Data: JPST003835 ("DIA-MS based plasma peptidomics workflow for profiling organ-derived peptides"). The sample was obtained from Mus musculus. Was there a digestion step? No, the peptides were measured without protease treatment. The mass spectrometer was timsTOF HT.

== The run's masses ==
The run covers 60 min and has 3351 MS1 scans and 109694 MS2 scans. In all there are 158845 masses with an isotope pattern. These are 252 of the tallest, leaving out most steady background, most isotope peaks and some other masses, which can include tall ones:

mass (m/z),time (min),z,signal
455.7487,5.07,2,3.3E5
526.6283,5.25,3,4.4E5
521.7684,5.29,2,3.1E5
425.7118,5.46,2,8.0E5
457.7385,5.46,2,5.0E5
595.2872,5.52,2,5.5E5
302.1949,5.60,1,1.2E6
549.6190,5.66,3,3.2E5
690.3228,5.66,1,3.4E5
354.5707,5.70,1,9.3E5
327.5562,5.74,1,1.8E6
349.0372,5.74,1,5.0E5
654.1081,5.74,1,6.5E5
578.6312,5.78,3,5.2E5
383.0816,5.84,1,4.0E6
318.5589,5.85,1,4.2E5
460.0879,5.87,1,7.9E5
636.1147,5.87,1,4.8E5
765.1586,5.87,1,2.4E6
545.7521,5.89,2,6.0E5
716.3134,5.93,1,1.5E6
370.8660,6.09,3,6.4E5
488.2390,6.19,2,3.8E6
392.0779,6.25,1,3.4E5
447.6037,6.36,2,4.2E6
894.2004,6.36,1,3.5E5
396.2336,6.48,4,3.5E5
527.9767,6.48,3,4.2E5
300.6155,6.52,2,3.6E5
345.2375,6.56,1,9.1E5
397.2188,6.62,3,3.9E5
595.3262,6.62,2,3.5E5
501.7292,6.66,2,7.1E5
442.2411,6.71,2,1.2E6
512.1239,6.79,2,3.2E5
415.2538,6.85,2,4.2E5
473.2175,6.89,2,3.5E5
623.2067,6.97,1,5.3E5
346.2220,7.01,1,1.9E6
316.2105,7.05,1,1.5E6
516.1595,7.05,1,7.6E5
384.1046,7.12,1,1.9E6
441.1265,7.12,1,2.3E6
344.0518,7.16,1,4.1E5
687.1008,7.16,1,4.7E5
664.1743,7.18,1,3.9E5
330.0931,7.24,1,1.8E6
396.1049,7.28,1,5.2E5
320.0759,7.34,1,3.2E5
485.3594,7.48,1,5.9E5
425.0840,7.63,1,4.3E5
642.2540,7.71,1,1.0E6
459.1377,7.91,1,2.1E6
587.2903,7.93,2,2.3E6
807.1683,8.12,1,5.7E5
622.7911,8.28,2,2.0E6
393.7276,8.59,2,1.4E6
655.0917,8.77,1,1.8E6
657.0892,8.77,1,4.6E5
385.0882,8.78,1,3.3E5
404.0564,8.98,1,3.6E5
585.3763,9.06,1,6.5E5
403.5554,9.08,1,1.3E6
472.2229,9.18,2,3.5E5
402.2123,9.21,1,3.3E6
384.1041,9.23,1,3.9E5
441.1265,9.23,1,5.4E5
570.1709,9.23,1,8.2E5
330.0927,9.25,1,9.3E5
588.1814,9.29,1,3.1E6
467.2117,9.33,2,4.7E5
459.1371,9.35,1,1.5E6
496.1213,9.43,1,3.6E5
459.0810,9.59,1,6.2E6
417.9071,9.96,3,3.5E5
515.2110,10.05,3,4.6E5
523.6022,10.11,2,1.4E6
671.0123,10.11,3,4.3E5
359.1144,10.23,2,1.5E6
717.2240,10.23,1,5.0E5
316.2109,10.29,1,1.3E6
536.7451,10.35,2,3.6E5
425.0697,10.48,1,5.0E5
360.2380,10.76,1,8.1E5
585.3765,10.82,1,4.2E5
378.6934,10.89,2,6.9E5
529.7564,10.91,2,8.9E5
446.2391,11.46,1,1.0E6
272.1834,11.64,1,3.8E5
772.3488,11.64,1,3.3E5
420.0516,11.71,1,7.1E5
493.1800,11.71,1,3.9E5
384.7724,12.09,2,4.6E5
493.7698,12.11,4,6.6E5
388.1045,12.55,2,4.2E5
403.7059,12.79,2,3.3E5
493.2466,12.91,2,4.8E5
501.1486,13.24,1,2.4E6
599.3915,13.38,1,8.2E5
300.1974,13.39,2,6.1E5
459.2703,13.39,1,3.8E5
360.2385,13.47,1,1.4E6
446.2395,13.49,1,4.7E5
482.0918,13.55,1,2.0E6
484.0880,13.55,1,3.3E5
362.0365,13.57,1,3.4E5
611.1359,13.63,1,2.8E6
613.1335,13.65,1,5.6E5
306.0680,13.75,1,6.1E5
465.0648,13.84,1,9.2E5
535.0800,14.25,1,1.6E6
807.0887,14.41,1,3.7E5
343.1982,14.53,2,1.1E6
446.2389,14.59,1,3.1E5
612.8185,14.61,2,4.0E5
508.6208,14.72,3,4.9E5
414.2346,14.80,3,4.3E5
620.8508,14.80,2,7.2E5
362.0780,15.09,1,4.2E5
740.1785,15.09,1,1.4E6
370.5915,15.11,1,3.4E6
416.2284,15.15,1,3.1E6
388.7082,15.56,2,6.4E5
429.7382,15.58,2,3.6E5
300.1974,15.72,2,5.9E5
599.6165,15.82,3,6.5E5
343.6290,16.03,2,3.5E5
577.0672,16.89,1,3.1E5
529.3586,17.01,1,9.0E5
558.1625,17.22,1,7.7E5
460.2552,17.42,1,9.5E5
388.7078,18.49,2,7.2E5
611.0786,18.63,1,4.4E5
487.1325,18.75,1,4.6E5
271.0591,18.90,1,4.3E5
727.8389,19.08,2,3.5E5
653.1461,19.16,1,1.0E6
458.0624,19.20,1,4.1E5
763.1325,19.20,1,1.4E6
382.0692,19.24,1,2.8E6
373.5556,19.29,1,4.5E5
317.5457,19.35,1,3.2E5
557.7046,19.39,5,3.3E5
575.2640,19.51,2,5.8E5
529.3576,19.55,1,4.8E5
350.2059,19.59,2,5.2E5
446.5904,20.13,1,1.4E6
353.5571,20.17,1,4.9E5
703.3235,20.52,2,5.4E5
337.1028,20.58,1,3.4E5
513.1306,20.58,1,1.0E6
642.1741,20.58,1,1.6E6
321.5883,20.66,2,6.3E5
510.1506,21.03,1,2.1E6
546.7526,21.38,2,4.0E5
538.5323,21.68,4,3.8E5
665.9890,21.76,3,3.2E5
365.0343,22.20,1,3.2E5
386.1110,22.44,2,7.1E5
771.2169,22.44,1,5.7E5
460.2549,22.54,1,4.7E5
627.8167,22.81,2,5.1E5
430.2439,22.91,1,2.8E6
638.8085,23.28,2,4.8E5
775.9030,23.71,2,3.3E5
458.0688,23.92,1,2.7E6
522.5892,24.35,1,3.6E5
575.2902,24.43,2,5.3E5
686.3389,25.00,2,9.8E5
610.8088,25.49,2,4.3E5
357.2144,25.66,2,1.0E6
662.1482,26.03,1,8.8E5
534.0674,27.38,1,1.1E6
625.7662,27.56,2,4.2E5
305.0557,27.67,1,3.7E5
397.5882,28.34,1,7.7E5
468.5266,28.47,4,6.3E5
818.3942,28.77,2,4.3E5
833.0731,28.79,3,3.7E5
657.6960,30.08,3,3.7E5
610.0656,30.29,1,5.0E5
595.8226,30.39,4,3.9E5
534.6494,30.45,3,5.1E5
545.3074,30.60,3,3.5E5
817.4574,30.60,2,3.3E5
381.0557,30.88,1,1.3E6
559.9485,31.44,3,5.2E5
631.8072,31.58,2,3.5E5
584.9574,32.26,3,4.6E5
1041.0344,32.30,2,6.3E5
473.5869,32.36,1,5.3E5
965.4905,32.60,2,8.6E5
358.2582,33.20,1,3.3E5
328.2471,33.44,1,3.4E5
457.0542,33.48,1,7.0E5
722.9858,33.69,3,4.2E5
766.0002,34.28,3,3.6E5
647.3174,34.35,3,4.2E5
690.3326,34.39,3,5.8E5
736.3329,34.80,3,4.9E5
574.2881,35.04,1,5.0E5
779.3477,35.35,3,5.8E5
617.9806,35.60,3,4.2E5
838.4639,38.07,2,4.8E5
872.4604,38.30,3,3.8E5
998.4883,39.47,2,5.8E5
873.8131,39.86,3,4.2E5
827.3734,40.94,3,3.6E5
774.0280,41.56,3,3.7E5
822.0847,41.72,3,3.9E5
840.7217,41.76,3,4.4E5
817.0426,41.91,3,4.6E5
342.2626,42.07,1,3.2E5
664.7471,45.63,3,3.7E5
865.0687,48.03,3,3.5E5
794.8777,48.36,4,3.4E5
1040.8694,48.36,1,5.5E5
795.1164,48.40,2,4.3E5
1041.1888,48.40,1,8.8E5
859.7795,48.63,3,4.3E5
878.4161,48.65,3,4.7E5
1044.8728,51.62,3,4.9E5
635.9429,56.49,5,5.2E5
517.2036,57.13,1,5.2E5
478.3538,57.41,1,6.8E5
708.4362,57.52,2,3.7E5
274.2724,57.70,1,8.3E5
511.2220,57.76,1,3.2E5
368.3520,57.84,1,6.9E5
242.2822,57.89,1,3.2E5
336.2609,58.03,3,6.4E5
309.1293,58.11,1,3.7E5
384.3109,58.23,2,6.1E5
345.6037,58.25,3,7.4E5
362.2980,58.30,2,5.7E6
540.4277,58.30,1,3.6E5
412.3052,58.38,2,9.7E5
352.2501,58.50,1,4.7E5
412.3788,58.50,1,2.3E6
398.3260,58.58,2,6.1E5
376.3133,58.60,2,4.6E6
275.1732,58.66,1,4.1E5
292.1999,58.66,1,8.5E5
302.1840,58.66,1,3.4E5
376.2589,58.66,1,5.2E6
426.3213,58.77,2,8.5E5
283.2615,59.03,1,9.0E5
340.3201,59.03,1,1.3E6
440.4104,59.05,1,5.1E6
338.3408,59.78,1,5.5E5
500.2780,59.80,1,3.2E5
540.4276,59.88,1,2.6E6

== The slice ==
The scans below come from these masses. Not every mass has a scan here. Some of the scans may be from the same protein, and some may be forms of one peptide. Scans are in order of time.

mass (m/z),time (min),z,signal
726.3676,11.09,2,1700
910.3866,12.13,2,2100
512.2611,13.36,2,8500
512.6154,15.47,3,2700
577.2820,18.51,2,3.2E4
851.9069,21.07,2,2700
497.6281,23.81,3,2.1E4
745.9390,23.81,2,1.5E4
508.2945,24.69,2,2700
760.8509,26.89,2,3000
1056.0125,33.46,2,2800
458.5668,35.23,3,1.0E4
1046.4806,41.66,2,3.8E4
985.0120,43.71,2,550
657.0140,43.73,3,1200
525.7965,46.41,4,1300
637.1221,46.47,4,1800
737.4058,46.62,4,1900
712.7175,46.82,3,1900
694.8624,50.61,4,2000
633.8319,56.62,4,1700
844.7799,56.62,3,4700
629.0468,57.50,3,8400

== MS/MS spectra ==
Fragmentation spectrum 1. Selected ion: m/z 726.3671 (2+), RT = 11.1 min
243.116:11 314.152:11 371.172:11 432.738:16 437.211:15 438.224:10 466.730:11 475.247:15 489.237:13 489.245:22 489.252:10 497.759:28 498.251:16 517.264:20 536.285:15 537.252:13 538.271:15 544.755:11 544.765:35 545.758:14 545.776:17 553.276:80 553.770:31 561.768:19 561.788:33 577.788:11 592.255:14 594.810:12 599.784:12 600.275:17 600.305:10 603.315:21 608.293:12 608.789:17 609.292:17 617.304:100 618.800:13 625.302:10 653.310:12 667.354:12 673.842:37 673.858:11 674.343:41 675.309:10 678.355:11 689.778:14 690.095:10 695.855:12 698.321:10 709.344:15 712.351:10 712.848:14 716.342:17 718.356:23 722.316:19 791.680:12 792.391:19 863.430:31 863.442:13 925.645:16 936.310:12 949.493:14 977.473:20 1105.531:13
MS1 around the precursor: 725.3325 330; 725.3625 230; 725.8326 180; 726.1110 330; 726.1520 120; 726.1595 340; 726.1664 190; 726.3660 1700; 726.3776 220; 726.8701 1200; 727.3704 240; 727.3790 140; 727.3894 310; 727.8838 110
Suggested sequence: AEVHVQQANQQLS
Match confidence: almost certain, 99%
Peak annotations: b4 at 437.21; y4 at 475.25; b9 2+ at 489.25; b5 at 536.29; b10-NH3 2+ at 544.76; b10 2+ at 553.28; b11-H2O 2+ at 608.29; b11-NH3 2+ at 608.79; b11-NH3 2+ iso1 at 609.29; b11 2+ at 617.30; b12 2+ at 673.84; b12 2+ iso1 at 674.34; b7 at 792.39; b8 at 863.44; b9 at 977.47; b10 at 1105.53

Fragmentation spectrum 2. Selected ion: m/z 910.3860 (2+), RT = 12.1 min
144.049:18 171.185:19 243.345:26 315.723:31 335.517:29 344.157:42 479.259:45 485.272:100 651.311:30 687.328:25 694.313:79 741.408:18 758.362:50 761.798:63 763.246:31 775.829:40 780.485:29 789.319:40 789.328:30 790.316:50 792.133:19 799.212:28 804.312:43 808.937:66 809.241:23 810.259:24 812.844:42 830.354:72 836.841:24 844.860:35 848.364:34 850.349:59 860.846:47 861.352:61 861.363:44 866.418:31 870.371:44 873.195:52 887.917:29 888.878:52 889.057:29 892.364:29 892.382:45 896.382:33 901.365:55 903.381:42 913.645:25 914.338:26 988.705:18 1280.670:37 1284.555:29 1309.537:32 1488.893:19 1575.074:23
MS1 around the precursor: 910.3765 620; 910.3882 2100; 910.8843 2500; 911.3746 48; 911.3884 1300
Suggested sequence: not identified

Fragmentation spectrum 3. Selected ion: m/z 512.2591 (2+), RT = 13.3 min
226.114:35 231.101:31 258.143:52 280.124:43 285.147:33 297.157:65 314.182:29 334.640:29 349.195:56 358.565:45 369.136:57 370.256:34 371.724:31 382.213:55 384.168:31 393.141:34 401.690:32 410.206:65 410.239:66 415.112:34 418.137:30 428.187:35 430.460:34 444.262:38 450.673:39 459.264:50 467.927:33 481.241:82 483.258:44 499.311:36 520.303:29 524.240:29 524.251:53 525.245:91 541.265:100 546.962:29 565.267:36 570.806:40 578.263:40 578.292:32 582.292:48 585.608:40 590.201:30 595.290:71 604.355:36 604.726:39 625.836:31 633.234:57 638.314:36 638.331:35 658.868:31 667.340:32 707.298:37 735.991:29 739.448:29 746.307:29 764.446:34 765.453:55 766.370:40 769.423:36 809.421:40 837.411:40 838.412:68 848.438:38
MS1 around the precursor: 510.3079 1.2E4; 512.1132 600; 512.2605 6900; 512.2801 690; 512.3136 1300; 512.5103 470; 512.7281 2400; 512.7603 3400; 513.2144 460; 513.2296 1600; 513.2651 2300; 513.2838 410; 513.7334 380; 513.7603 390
Suggested sequence: LENPSPQAPA
Match confidence: highly likely, 90%
Peak annotations: y3 at 258.14; y5 at 483.26; b5-NH3 at 524.24; b5 at 541.27; b6 at 638.31; y7 at 667.34; b7 at 766.37; a8 at 809.42; b8 at 837.41

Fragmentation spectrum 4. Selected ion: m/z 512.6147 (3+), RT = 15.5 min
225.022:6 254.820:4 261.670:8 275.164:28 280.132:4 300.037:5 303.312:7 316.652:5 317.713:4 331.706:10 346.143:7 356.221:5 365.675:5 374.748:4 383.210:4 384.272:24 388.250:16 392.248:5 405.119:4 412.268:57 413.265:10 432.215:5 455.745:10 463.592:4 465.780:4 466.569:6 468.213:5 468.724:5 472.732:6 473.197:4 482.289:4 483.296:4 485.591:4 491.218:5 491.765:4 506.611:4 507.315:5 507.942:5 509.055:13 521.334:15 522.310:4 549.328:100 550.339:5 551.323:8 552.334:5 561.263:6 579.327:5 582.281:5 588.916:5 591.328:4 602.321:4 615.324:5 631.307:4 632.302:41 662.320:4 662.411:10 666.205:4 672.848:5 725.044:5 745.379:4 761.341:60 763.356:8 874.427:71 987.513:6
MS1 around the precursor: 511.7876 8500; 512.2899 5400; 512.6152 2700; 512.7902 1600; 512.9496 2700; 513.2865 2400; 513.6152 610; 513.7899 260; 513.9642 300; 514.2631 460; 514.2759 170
Suggested sequence: RALAHLLEAERQE
Match confidence: almost certain, 99%
Peak annotations: b5 2+ at 275.16; y5 2+ at 316.65; b6 2+ at 331.71; int. LLE at 356.22; a4 at 384.27; b7 2+ at 388.25; b4 at 412.27; y3 at 432.22; precursor-H2O 3+ at 506.61; a5 at 521.33; b5 at 549.33; y4 at 561.26; y5 at 632.30; b6 at 662.41; y6 at 761.34; y7 at 874.43; y8 at 987.51

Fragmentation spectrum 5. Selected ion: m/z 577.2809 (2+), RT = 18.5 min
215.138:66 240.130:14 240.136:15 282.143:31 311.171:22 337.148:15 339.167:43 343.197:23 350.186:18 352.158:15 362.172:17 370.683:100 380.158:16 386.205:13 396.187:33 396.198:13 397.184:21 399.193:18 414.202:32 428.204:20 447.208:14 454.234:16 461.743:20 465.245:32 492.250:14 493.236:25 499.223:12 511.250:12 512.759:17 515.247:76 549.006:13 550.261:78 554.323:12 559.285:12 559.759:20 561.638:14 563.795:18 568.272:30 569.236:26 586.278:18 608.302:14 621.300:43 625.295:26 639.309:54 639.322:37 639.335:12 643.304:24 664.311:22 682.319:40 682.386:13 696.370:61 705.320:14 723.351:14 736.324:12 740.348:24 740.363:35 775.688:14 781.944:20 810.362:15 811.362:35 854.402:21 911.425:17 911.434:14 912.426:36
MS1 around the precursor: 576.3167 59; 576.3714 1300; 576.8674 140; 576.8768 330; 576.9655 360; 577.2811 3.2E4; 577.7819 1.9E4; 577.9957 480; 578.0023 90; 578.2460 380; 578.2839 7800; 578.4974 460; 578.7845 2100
Suggested sequence: EAVNPGSLFGY
Match confidence: more likely than not, 75%
Also possible: something else [less likely, 25%]
Peak annotations: b3-H2O at 282.14; int. VNP at 311.17; a4 at 386.21; b4-H2O at 396.19; b4 at 414.20; b5-H2O at 493.24; b5 at 511.25; b6-H2O at 550.26; int. PGSLFG at 559.29; b6 at 568.27; y5 at 586.28; y6-H2O at 625.30; y6 at 643.30; y7 at 740.36; y8 at 854.40

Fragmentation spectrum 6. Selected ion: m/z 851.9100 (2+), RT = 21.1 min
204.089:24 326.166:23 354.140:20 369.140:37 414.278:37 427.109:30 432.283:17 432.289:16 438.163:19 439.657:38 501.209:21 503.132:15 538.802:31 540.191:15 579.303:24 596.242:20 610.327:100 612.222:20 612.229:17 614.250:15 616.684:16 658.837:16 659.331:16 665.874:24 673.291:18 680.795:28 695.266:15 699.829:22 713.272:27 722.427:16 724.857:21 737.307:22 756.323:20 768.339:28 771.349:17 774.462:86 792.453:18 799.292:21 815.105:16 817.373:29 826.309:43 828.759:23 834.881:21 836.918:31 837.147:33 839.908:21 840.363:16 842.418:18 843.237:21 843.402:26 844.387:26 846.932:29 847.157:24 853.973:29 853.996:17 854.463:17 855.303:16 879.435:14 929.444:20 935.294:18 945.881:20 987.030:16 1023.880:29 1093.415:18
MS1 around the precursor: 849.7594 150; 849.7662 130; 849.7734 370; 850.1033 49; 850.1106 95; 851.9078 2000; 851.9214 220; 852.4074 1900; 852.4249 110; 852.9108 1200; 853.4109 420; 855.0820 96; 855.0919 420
Suggested sequence: (pyro)-QEQDQTTDWRATLK
Match confidence: highly likely, 90%
Peak annotations: b3 at 369.14; y4 at 432.28; y10 2+ at 610.33; b5 at 612.23; y11-H2O 2+ at 658.84; y11-NH3 2+ at 659.33; b6-H2O at 695.27; b6 at 713.27; y6 at 774.46; precursor-NH3 2+ at 843.40

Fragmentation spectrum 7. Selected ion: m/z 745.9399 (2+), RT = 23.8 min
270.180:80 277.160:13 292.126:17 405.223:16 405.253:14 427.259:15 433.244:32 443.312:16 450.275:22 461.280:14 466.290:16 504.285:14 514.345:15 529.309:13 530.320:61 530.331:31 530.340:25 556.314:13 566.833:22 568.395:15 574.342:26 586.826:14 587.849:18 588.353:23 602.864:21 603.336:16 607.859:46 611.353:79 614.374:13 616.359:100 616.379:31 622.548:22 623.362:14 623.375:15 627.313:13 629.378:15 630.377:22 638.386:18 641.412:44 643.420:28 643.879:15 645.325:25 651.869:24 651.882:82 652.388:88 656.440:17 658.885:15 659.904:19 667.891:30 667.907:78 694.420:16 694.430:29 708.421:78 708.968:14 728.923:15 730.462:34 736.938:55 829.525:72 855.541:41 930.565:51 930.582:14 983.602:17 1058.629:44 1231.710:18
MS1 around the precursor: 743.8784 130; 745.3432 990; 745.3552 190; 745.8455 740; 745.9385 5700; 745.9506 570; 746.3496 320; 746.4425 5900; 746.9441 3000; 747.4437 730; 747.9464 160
Suggested sequence: GVLYQTVSRKVALG
Match confidence: almost certain, 99%
Peak annotations: b3 at 270.18; int. YQ at 292.13; b4 at 433.24; b10 2+ at 566.83; y11 2+ at 611.35; b11 2+ at 616.36; y6 at 643.42; b6-NH3 at 645.33; b12 2+ at 651.88; b12 2+ iso1 at 652.39; y12-H2O 2+ at 658.89; y12 2+ at 667.89; b13 2+ at 708.42; y7 at 730.46; precursor-H2O 2+ at 736.94; y8 at 829.53; y9 at 930.57; y10 at 1058.63; b11 at 1231.71

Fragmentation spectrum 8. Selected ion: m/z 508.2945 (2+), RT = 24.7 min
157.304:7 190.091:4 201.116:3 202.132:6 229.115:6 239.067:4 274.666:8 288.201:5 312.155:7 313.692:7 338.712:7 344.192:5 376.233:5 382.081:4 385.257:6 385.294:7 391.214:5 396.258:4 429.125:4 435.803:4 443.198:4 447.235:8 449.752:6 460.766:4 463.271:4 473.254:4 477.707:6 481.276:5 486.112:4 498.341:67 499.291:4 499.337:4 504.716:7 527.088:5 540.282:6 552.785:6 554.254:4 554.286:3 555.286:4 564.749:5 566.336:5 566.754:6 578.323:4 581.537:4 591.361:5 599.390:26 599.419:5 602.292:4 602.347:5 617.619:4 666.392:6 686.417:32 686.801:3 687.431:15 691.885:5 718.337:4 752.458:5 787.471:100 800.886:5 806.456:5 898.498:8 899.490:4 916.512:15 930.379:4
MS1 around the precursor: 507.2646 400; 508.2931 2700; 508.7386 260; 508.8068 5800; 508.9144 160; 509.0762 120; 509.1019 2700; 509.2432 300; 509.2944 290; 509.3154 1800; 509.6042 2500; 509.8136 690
Suggested sequence: VETSTPLRL
Match confidence: almost certain, 99%
Peak annotations: b2 at 229.12; y2 at 288.20; b3-H2O at 312.16; y8-H2O 2+ at 449.75; y4 at 498.34; precursor-H2O 2+ at 499.29; y5 at 599.39; y6 at 686.42; y7 at 787.47; y8-H2O at 898.50; y8-NH3 at 899.49; y8 at 916.51

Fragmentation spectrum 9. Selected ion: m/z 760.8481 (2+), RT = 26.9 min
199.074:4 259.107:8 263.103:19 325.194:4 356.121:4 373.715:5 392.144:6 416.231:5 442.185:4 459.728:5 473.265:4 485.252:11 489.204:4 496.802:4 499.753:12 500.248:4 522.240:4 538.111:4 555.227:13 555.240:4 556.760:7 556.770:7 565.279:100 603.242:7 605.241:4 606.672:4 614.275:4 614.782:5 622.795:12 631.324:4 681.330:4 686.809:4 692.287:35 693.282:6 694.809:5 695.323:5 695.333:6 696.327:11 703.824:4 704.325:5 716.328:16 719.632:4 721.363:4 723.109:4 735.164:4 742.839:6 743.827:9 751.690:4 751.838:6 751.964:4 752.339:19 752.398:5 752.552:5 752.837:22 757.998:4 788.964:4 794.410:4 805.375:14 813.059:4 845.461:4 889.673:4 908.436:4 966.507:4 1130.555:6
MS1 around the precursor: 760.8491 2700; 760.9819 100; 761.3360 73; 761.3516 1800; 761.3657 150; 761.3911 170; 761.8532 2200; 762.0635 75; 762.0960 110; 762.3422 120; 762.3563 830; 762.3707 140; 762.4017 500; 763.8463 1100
Suggested sequence: (ac)-SFDPNLLHNNGHN
Match confidence: almost certain, 99%
Peak annotations: b2-H2O at 259.11; int. FD at 263.10; b3 at 392.14; y8 2+ at 459.73; b4 at 489.20; y5 at 555.23; y10-NH3 2+ at 556.77; y10 2+ at 565.28; b5 at 603.24; y11-NH3 2+ at 614.28; y11-NH3 2+ iso1 at 614.78; y11 2+ at 622.80; y6 at 692.29; b12 2+ at 694.81; y12 2+ at 696.33; b6 at 716.33; precursor-H2O 2+ at 751.84; precursor-NH3 2+ at 752.34; precursor-NH3 2+ iso1 at 752.84; y7 at 805.38

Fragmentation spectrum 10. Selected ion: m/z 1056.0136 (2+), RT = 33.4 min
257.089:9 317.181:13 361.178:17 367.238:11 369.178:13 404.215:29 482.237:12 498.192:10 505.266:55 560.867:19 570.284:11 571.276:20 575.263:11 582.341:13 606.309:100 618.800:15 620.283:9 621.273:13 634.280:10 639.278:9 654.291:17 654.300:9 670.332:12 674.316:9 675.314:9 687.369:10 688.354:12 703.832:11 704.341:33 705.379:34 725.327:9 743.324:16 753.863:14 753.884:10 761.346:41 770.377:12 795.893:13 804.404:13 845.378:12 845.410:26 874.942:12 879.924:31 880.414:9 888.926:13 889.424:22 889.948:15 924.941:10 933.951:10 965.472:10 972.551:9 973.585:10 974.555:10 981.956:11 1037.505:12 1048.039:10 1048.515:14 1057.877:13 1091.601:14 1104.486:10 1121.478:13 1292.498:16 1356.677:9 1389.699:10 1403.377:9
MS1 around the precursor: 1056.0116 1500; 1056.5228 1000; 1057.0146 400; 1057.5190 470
Suggested sequence: AGNGSSSLSYTNPAVVTTSANL
Match confidence: highly likely, 90%
Peak annotations: y3 at 317.18; int. PAVV at 367.24; y4 at 404.22; y5 at 505.27; y6 at 606.31; b8 at 674.32; y7-H2O at 687.37; y7-NH3 at 688.35; y7 at 705.38; b9-H2O at 743.32; b9 at 761.35; y10 at 972.55; b12-H2O at 1121.48

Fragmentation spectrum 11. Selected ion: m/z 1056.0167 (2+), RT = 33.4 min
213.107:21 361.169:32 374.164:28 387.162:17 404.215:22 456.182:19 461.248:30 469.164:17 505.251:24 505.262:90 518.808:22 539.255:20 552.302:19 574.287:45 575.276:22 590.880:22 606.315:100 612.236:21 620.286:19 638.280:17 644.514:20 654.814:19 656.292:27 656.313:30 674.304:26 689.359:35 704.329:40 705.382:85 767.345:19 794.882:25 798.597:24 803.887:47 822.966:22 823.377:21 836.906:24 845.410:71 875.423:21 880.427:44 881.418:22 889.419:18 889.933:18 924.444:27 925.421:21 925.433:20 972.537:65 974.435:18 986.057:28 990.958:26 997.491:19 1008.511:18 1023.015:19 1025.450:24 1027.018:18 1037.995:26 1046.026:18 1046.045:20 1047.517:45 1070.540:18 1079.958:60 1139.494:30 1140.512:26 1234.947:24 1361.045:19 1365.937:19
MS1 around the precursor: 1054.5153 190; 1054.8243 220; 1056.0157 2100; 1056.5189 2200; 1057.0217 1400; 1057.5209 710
Same precursor as scan 10 and at about the same time. Shared peaks include scan 10's b8, y4, y5, y6, y7 and y10.
Suggested sequence: AGNGSSSLSYTNPAVVTTSANL
Match confidence: highly likely, 90%
Peak annotations: b5 at 387.16; y4 at 404.22; b6-H2O at 456.18; y5 at 505.26; y6 at 606.32; b8-H2O at 656.29; b8 at 674.30; y7 at 705.38; y10 at 972.54; b11 at 1025.45; precursor-NH3 2+ at 1047.52; b12 at 1139.49

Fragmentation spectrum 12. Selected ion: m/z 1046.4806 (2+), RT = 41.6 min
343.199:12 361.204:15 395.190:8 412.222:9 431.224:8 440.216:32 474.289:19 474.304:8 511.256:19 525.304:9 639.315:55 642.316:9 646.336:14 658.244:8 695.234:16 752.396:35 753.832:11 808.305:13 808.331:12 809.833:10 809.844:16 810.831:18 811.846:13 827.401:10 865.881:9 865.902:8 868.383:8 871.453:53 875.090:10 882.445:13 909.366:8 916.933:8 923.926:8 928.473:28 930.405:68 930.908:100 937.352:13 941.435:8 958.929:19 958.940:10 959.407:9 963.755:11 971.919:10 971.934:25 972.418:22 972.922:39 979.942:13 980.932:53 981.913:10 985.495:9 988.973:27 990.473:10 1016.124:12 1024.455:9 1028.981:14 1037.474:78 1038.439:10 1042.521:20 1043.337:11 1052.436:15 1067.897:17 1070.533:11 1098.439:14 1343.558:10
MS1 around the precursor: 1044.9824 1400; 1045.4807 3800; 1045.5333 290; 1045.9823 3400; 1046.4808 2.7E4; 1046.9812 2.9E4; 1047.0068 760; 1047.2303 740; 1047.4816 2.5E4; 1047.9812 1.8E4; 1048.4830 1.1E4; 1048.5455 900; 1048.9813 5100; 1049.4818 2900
Suggested sequence: none found

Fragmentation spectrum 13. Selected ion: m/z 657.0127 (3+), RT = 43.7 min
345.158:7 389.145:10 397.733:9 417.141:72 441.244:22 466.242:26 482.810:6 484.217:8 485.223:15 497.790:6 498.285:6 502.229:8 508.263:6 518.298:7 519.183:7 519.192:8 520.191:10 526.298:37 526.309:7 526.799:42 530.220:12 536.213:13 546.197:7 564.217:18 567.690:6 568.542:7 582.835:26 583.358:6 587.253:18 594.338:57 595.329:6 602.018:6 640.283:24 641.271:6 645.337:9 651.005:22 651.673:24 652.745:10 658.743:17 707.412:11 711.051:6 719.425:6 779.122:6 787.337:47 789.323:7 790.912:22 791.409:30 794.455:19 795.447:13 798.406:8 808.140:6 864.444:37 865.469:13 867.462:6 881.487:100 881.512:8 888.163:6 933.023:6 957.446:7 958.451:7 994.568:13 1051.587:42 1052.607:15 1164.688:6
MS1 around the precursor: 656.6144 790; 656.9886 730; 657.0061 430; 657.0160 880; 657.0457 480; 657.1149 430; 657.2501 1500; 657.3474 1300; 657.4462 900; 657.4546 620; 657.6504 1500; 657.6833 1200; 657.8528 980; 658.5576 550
Suggested sequence: (pyro)-QIFNGDFLGISSIKFRSG
Match confidence: highly likely, 90%
Peak annotations: y7 2+ at 397.73; y8 2+ at 441.24; y4 at 466.24; y9 2+ at 497.79; y10 2+ at 526.30; y10 2+ iso1 at 526.80; y11 2+ at 582.84; y5 at 594.34; b6-H2O at 640.28; precursor-H2O 3+ at 651.01; y6 at 707.41; b7-H2O at 787.34; y15-NH3 2+ at 790.91; y15-NH3 2+ iso1 at 791.41; y7 at 794.46; y8-NH3 at 864.44; y8 at 881.49; b9-H2O at 957.45; b9-H2O iso1 at 958.45; y9 at 994.57; y10 at 1051.59; y11 at 1164.69

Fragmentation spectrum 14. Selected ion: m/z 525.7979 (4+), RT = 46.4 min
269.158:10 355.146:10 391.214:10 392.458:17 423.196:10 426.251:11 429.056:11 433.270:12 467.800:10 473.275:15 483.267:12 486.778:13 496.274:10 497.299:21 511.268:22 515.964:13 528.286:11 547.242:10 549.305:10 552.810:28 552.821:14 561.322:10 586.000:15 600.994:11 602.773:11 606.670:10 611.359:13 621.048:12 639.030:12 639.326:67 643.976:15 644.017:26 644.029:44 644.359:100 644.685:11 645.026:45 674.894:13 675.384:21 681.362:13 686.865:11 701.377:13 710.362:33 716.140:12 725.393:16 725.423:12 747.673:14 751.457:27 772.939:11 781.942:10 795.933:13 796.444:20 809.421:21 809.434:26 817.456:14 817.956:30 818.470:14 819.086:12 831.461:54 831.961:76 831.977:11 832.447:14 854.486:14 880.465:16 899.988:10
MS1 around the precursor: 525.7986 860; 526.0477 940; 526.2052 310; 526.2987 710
Suggested sequence: AVPRGEAAGAVQELARALAHL
Match confidence: highly likely, 90%
Peak annotations: y2 at 269.16; y19 4+ at 483.27; y9 2+ at 497.30; y10-NH3 2+ at 552.81; y10 2+ at 561.32; y19 3+ at 644.03; y19 3+ iso1 at 644.36; y13 2+ at 674.89; b7 at 681.36; y7 at 751.46; b9 at 809.42; b10 at 880.47

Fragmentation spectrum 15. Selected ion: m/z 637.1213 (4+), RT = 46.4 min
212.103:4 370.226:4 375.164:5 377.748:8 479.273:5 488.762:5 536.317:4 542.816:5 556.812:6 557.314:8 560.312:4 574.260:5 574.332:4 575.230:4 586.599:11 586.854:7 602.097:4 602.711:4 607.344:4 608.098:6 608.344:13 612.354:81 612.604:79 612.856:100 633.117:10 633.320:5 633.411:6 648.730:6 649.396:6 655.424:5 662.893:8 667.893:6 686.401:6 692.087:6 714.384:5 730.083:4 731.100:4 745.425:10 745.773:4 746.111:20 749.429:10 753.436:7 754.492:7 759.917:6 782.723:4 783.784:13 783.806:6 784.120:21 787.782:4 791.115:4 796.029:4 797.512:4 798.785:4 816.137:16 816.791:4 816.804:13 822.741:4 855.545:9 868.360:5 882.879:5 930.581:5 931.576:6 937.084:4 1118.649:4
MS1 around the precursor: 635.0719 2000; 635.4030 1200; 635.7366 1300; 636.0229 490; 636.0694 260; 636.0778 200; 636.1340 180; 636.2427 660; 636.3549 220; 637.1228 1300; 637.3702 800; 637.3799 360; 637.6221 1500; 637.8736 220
Suggested sequence: VPNYQALLRGVLYQTVSRKVALG
Match confidence: highly likely, 90%
Peak annotations: b10 2+ at 556.81; b10 2+ iso1 at 557.31; y22 4+ at 612.35; y22 4+ iso1 at 612.60; y22 4+ iso2 at 612.86; y18 3+ at 648.73; b12 2+ at 662.89; y12 2+ at 667.89; y20 3+ at 745.77; y21 3+ at 783.78; y21 3+ iso1 at 784.12; y22 3+ at 816.14; y9 at 930.58; y17 2+ at 937.08

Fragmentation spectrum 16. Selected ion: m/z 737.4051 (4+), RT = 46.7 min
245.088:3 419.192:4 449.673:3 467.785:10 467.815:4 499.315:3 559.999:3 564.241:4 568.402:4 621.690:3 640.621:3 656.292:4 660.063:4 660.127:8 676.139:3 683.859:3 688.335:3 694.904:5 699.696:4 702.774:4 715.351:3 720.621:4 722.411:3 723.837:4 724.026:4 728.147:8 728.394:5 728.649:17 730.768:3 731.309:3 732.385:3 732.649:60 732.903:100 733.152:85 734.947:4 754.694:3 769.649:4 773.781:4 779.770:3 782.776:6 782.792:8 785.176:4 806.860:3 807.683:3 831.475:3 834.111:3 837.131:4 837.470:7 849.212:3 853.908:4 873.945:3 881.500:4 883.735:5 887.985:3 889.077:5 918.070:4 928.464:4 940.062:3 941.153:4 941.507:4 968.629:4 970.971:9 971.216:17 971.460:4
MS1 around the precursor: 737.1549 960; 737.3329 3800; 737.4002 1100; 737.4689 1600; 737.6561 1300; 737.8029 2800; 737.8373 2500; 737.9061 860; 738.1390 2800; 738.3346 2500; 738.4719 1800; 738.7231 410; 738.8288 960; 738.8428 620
Suggested sequence: unassigned

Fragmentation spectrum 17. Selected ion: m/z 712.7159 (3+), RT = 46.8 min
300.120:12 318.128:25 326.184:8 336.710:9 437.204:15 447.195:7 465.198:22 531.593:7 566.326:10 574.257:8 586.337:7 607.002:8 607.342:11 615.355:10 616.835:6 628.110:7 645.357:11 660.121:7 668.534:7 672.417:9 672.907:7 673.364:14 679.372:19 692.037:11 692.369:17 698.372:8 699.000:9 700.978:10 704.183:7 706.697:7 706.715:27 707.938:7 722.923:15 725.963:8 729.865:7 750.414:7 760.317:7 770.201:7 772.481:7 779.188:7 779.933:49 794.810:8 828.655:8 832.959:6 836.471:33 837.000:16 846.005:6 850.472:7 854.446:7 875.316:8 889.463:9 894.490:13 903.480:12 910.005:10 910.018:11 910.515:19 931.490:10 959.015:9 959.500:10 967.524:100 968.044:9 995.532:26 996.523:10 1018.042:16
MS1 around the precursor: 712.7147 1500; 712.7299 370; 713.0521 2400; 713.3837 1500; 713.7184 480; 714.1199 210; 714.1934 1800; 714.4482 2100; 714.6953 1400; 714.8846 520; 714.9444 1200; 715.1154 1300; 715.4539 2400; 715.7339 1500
Suggested sequence: TTDFLDTIKSNLDRALGKQ
Match confidence: almost certain, 99%
Peak annotations: b3-H2O at 300.12; b3 at 318.13; y6 2+ at 336.71; a4 at 437.20; b4-H2O at 447.20; b4 at 465.20; y11 2+ at 615.36; y6 at 672.42; precursor-H2O 3+ at 706.72; y14 2+ at 779.93; y15 2+ at 836.47; y16 2+ at 910.01; y16 2+ iso1 at 910.52; b17 2+ at 931.49; y17-NH3 2+ at 959.02; y17 2+ at 967.52; b18 2+ at 995.53; y18 2+ at 1018.04

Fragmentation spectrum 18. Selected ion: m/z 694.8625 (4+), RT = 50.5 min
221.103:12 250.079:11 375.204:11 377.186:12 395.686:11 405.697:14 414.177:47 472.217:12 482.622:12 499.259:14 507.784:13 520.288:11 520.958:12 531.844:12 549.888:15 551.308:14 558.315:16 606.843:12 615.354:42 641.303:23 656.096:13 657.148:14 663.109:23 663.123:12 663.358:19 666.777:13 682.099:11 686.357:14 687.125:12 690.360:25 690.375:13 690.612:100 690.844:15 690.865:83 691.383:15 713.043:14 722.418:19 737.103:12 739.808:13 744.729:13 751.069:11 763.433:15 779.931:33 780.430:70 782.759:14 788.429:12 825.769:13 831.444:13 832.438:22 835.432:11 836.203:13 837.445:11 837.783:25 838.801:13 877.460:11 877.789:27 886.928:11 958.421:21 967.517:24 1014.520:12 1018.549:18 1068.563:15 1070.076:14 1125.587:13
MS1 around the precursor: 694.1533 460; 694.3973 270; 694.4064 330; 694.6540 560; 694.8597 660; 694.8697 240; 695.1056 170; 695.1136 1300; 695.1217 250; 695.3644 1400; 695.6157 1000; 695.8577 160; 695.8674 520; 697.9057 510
Relative to scan 17, the neutral mass is about 640.30 Da heavier. Recurring here: scan 17's y11 2+, y14 2+ and y17 2+. Shifted by that mass: that scan's b3 to 958.42 (b8 here).
Suggested sequence: EHFLNTTDFLDTIKSNLDRALGKQ
Match confidence: almost certain, 99%
Peak annotations: int. FLN at 375.20; b3 at 414.18; int. NLDR at 499.26; y9 2+ at 507.78; y14 3+ at 520.29; y10 2+ at 551.31; y11-NH3 2+ at 606.84; y11 2+ at 615.35; b5 at 641.30; precursor-H2O 4+ at 690.36; precursor-NH3 4+ at 690.61; precursor-NH3 4+ iso1 at 690.87; y13 2+ at 722.42; y14 2+ at 779.93; y21 3+ at 788.43; y22 3+ at 837.45; y22 3+ iso1 at 837.78; b23 3+ at 877.46; b23 3+ iso1 at 877.79; b8 at 958.42; y17 2+ at 967.52; y19 2+ at 1068.56; y20 2+ at 1125.59

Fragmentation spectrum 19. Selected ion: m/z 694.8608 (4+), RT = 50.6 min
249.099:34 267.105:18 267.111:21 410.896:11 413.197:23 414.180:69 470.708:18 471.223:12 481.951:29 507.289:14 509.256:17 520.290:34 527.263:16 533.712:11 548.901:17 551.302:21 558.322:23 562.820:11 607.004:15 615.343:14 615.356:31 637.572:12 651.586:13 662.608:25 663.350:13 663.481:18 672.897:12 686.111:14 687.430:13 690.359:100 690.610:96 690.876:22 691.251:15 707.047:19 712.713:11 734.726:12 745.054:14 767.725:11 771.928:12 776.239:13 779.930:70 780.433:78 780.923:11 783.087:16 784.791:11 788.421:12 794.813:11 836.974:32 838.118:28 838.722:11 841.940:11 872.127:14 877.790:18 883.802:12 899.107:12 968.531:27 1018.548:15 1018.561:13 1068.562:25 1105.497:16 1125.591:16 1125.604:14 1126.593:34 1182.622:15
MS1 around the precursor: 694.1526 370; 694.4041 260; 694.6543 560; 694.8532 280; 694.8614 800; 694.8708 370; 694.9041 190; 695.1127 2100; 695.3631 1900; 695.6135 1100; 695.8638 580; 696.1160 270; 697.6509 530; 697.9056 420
The same precursor as scan 18 and at about the same time. Recurring here: that scan's b3, y10 2+, y11 2+, y14 2+, y14 3+, y19 2+, y20 2+ and y21 3+.
Suggested sequence: EHFLNTTDFLDTIKSNLDRALGKQ
Match confidence: highly likely, 90%
Peak annotations: b2-H2O at 249.10; b2 at 267.11; b7-H2O 2+ at 413.20; b3 at 414.18; b8-H2O 2+ at 470.71; y13 3+ at 481.95; b4-H2O at 509.26; y14 3+ at 520.29; b4 at 527.26; y10 2+ at 551.30; y16 3+ at 607.00; y11 2+ at 615.36; precursor-H2O 4+ at 690.36; precursor-NH3 4+ at 690.61; y19 3+ at 712.71; y14 2+ at 779.93; y14 2+ iso1 at 780.43; y21 3+ at 788.42; y19 2+ at 1068.56; b9 at 1105.50; y20 2+ at 1125.59

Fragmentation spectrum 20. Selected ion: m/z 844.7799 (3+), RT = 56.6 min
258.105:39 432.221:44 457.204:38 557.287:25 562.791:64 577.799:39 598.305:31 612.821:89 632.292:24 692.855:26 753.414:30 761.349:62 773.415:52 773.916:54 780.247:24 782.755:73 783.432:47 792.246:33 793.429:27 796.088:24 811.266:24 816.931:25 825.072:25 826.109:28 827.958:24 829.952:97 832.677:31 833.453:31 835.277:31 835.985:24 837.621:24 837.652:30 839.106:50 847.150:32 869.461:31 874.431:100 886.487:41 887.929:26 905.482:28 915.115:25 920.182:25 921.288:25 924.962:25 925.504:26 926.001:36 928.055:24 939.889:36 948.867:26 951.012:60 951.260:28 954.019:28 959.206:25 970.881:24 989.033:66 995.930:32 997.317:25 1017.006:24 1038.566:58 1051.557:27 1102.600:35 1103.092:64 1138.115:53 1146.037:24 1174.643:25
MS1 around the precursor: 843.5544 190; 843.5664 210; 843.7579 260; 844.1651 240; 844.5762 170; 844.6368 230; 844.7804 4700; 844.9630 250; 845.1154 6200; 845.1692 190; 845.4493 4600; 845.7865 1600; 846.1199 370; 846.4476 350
Compared with scan 4, the neutral mass is about 996.50 Da heavier. Recurring here: that scan's y3, y5, y6 and y7. Moved by the same mass, divided by the ion's charge: scan 4's b5 2+ to 773.42 (b16 2+ here), b6 2+ to 829.95 (b17 2+ here), b7 2+ to 886.49 (b18 2+ here).
Suggested sequence: GEAAGAVQELARALAHLLEAERQE
Match confidence: almost certain, 99%
Peak annotations: b3 at 258.11; y3 at 432.22; b6 at 457.20; y9 2+ at 562.79; y10 2+ at 598.31; b13 2+ at 612.82; y5 at 632.29; y6 at 761.35; b16 2+ at 773.42; b16 2+ iso1 at 773.92; y22 3+ at 782.76; b17 2+ at 829.95; precursor-NH3 3+ at 839.11; y7 at 874.43; b18 2+ at 886.49; b19 2+ at 951.01; y17 2+ at 989.03; y18 2+ at 1038.57; y20 2+ at 1102.60; y21 2+ at 1138.12

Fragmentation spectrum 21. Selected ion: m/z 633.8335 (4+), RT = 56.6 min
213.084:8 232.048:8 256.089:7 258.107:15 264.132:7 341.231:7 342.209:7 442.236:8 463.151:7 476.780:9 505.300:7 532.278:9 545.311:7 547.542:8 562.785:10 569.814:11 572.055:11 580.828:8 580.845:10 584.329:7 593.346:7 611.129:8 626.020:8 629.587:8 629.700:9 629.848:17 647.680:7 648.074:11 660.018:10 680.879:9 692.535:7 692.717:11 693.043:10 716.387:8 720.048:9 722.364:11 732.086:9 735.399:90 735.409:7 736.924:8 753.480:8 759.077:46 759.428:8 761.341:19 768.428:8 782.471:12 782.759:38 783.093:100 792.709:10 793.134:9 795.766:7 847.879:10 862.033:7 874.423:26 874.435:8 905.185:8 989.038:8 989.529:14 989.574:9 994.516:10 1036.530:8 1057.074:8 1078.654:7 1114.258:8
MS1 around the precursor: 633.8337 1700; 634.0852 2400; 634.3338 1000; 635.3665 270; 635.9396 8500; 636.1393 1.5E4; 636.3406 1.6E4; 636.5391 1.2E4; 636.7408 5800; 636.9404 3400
The same neutral mass as scan 20, in a different charge state and at about the same time. The peaks in common include scan 20's b3, y6, y7, y9 2+, y17 2+ and y22 3+.
Suggested sequence: GEAAGAVQELARALAHLLEAERQE
Match confidence: highly likely, 90%
Peak annotations: b3 at 258.11; int. LAR at 341.23; y9 2+ at 562.79; precursor-NH3 4+ at 629.59; y18 3+ at 692.72; y19 3+ at 716.39; y20 3+ at 735.40; y21 3+ at 759.08; y6 at 761.34; y13 2+ at 768.43; y22 3+ at 782.76; y22 3+ iso1 at 783.09; b23 3+ at 795.77; y7 at 874.42; y17 2+ at 989.04

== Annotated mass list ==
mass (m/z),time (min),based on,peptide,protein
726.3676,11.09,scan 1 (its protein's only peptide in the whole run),AEVHVQQANQQLS,Stx7 (rests on one peptide)
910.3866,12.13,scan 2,unknown,-
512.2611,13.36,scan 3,LENPSPQAPA,Pcsk1n
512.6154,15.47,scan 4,RALAHLLEAERQE,Pcsk1n
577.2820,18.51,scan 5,EAVNPGSLFGY (uncertain),-
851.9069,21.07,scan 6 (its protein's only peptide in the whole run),(pyro)-QEQDQTTDWRATLK,Pla2g12a (rests on one peptide)
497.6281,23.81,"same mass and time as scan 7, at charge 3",GVLYQTVSRKVALG,Col6a1
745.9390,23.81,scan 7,GVLYQTVSRKVALG,Col6a1
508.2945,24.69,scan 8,VETSTPLRL,Pcsk1n
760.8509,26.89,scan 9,(ac)-SFDPNLLHNNGHN,Csde1
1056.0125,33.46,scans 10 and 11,AGNGSSSLSYTNPAVVTTSANL,Muc1
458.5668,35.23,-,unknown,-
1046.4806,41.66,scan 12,unknown,-
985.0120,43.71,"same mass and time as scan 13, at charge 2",(pyro)-QIFNGDFLGISSIKFRSG,Muc1
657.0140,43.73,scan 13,(pyro)-QIFNGDFLGISSIKFRSG,Muc1
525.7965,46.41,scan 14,AVPRGEAAGAVQELARALAHL,Pcsk1n
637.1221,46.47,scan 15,VPNYQALLRGVLYQTVSRKVALG,Col6a1
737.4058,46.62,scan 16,unknown,-
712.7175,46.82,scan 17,TTDFLDTIKSNLDRALGKQ,Idh2
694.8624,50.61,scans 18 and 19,EHFLNTTDFLDTIKSNLDRALGKQ,Idh2
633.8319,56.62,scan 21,GEAAGAVQELARALAHLLEAERQE,Pcsk1n
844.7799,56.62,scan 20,GEAAGAVQELARALAHLLEAERQE,Pcsk1n
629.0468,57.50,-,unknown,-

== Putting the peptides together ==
- Scans 3, 4, 8, 14, 20 and 21: 5 peptides of ProSAAS (Pcsk1n, Q9QXV0). These scans cover residues 51-59, 62-89 and 243-252 of its 258 residues.
- Scans 7 and 15: 2 peptides of Collagen alpha-1(VI) chain (Col6a1, Q04857). These scans cover residues 1003-1025 of its 1025 residues.
- Scans 10, 11 and 13: 2 peptides of Mucin-1 (Muc1, Q02496). These scans cover residues 456-473 and 609-630 of its 630 residues.
- Scans 17, 18 and 19: 2 peptides of Isocitrate dehydrogenase [NADP], mitochondrial (Idh2, P54071). These scans cover residues 429-452 of its 452 residues.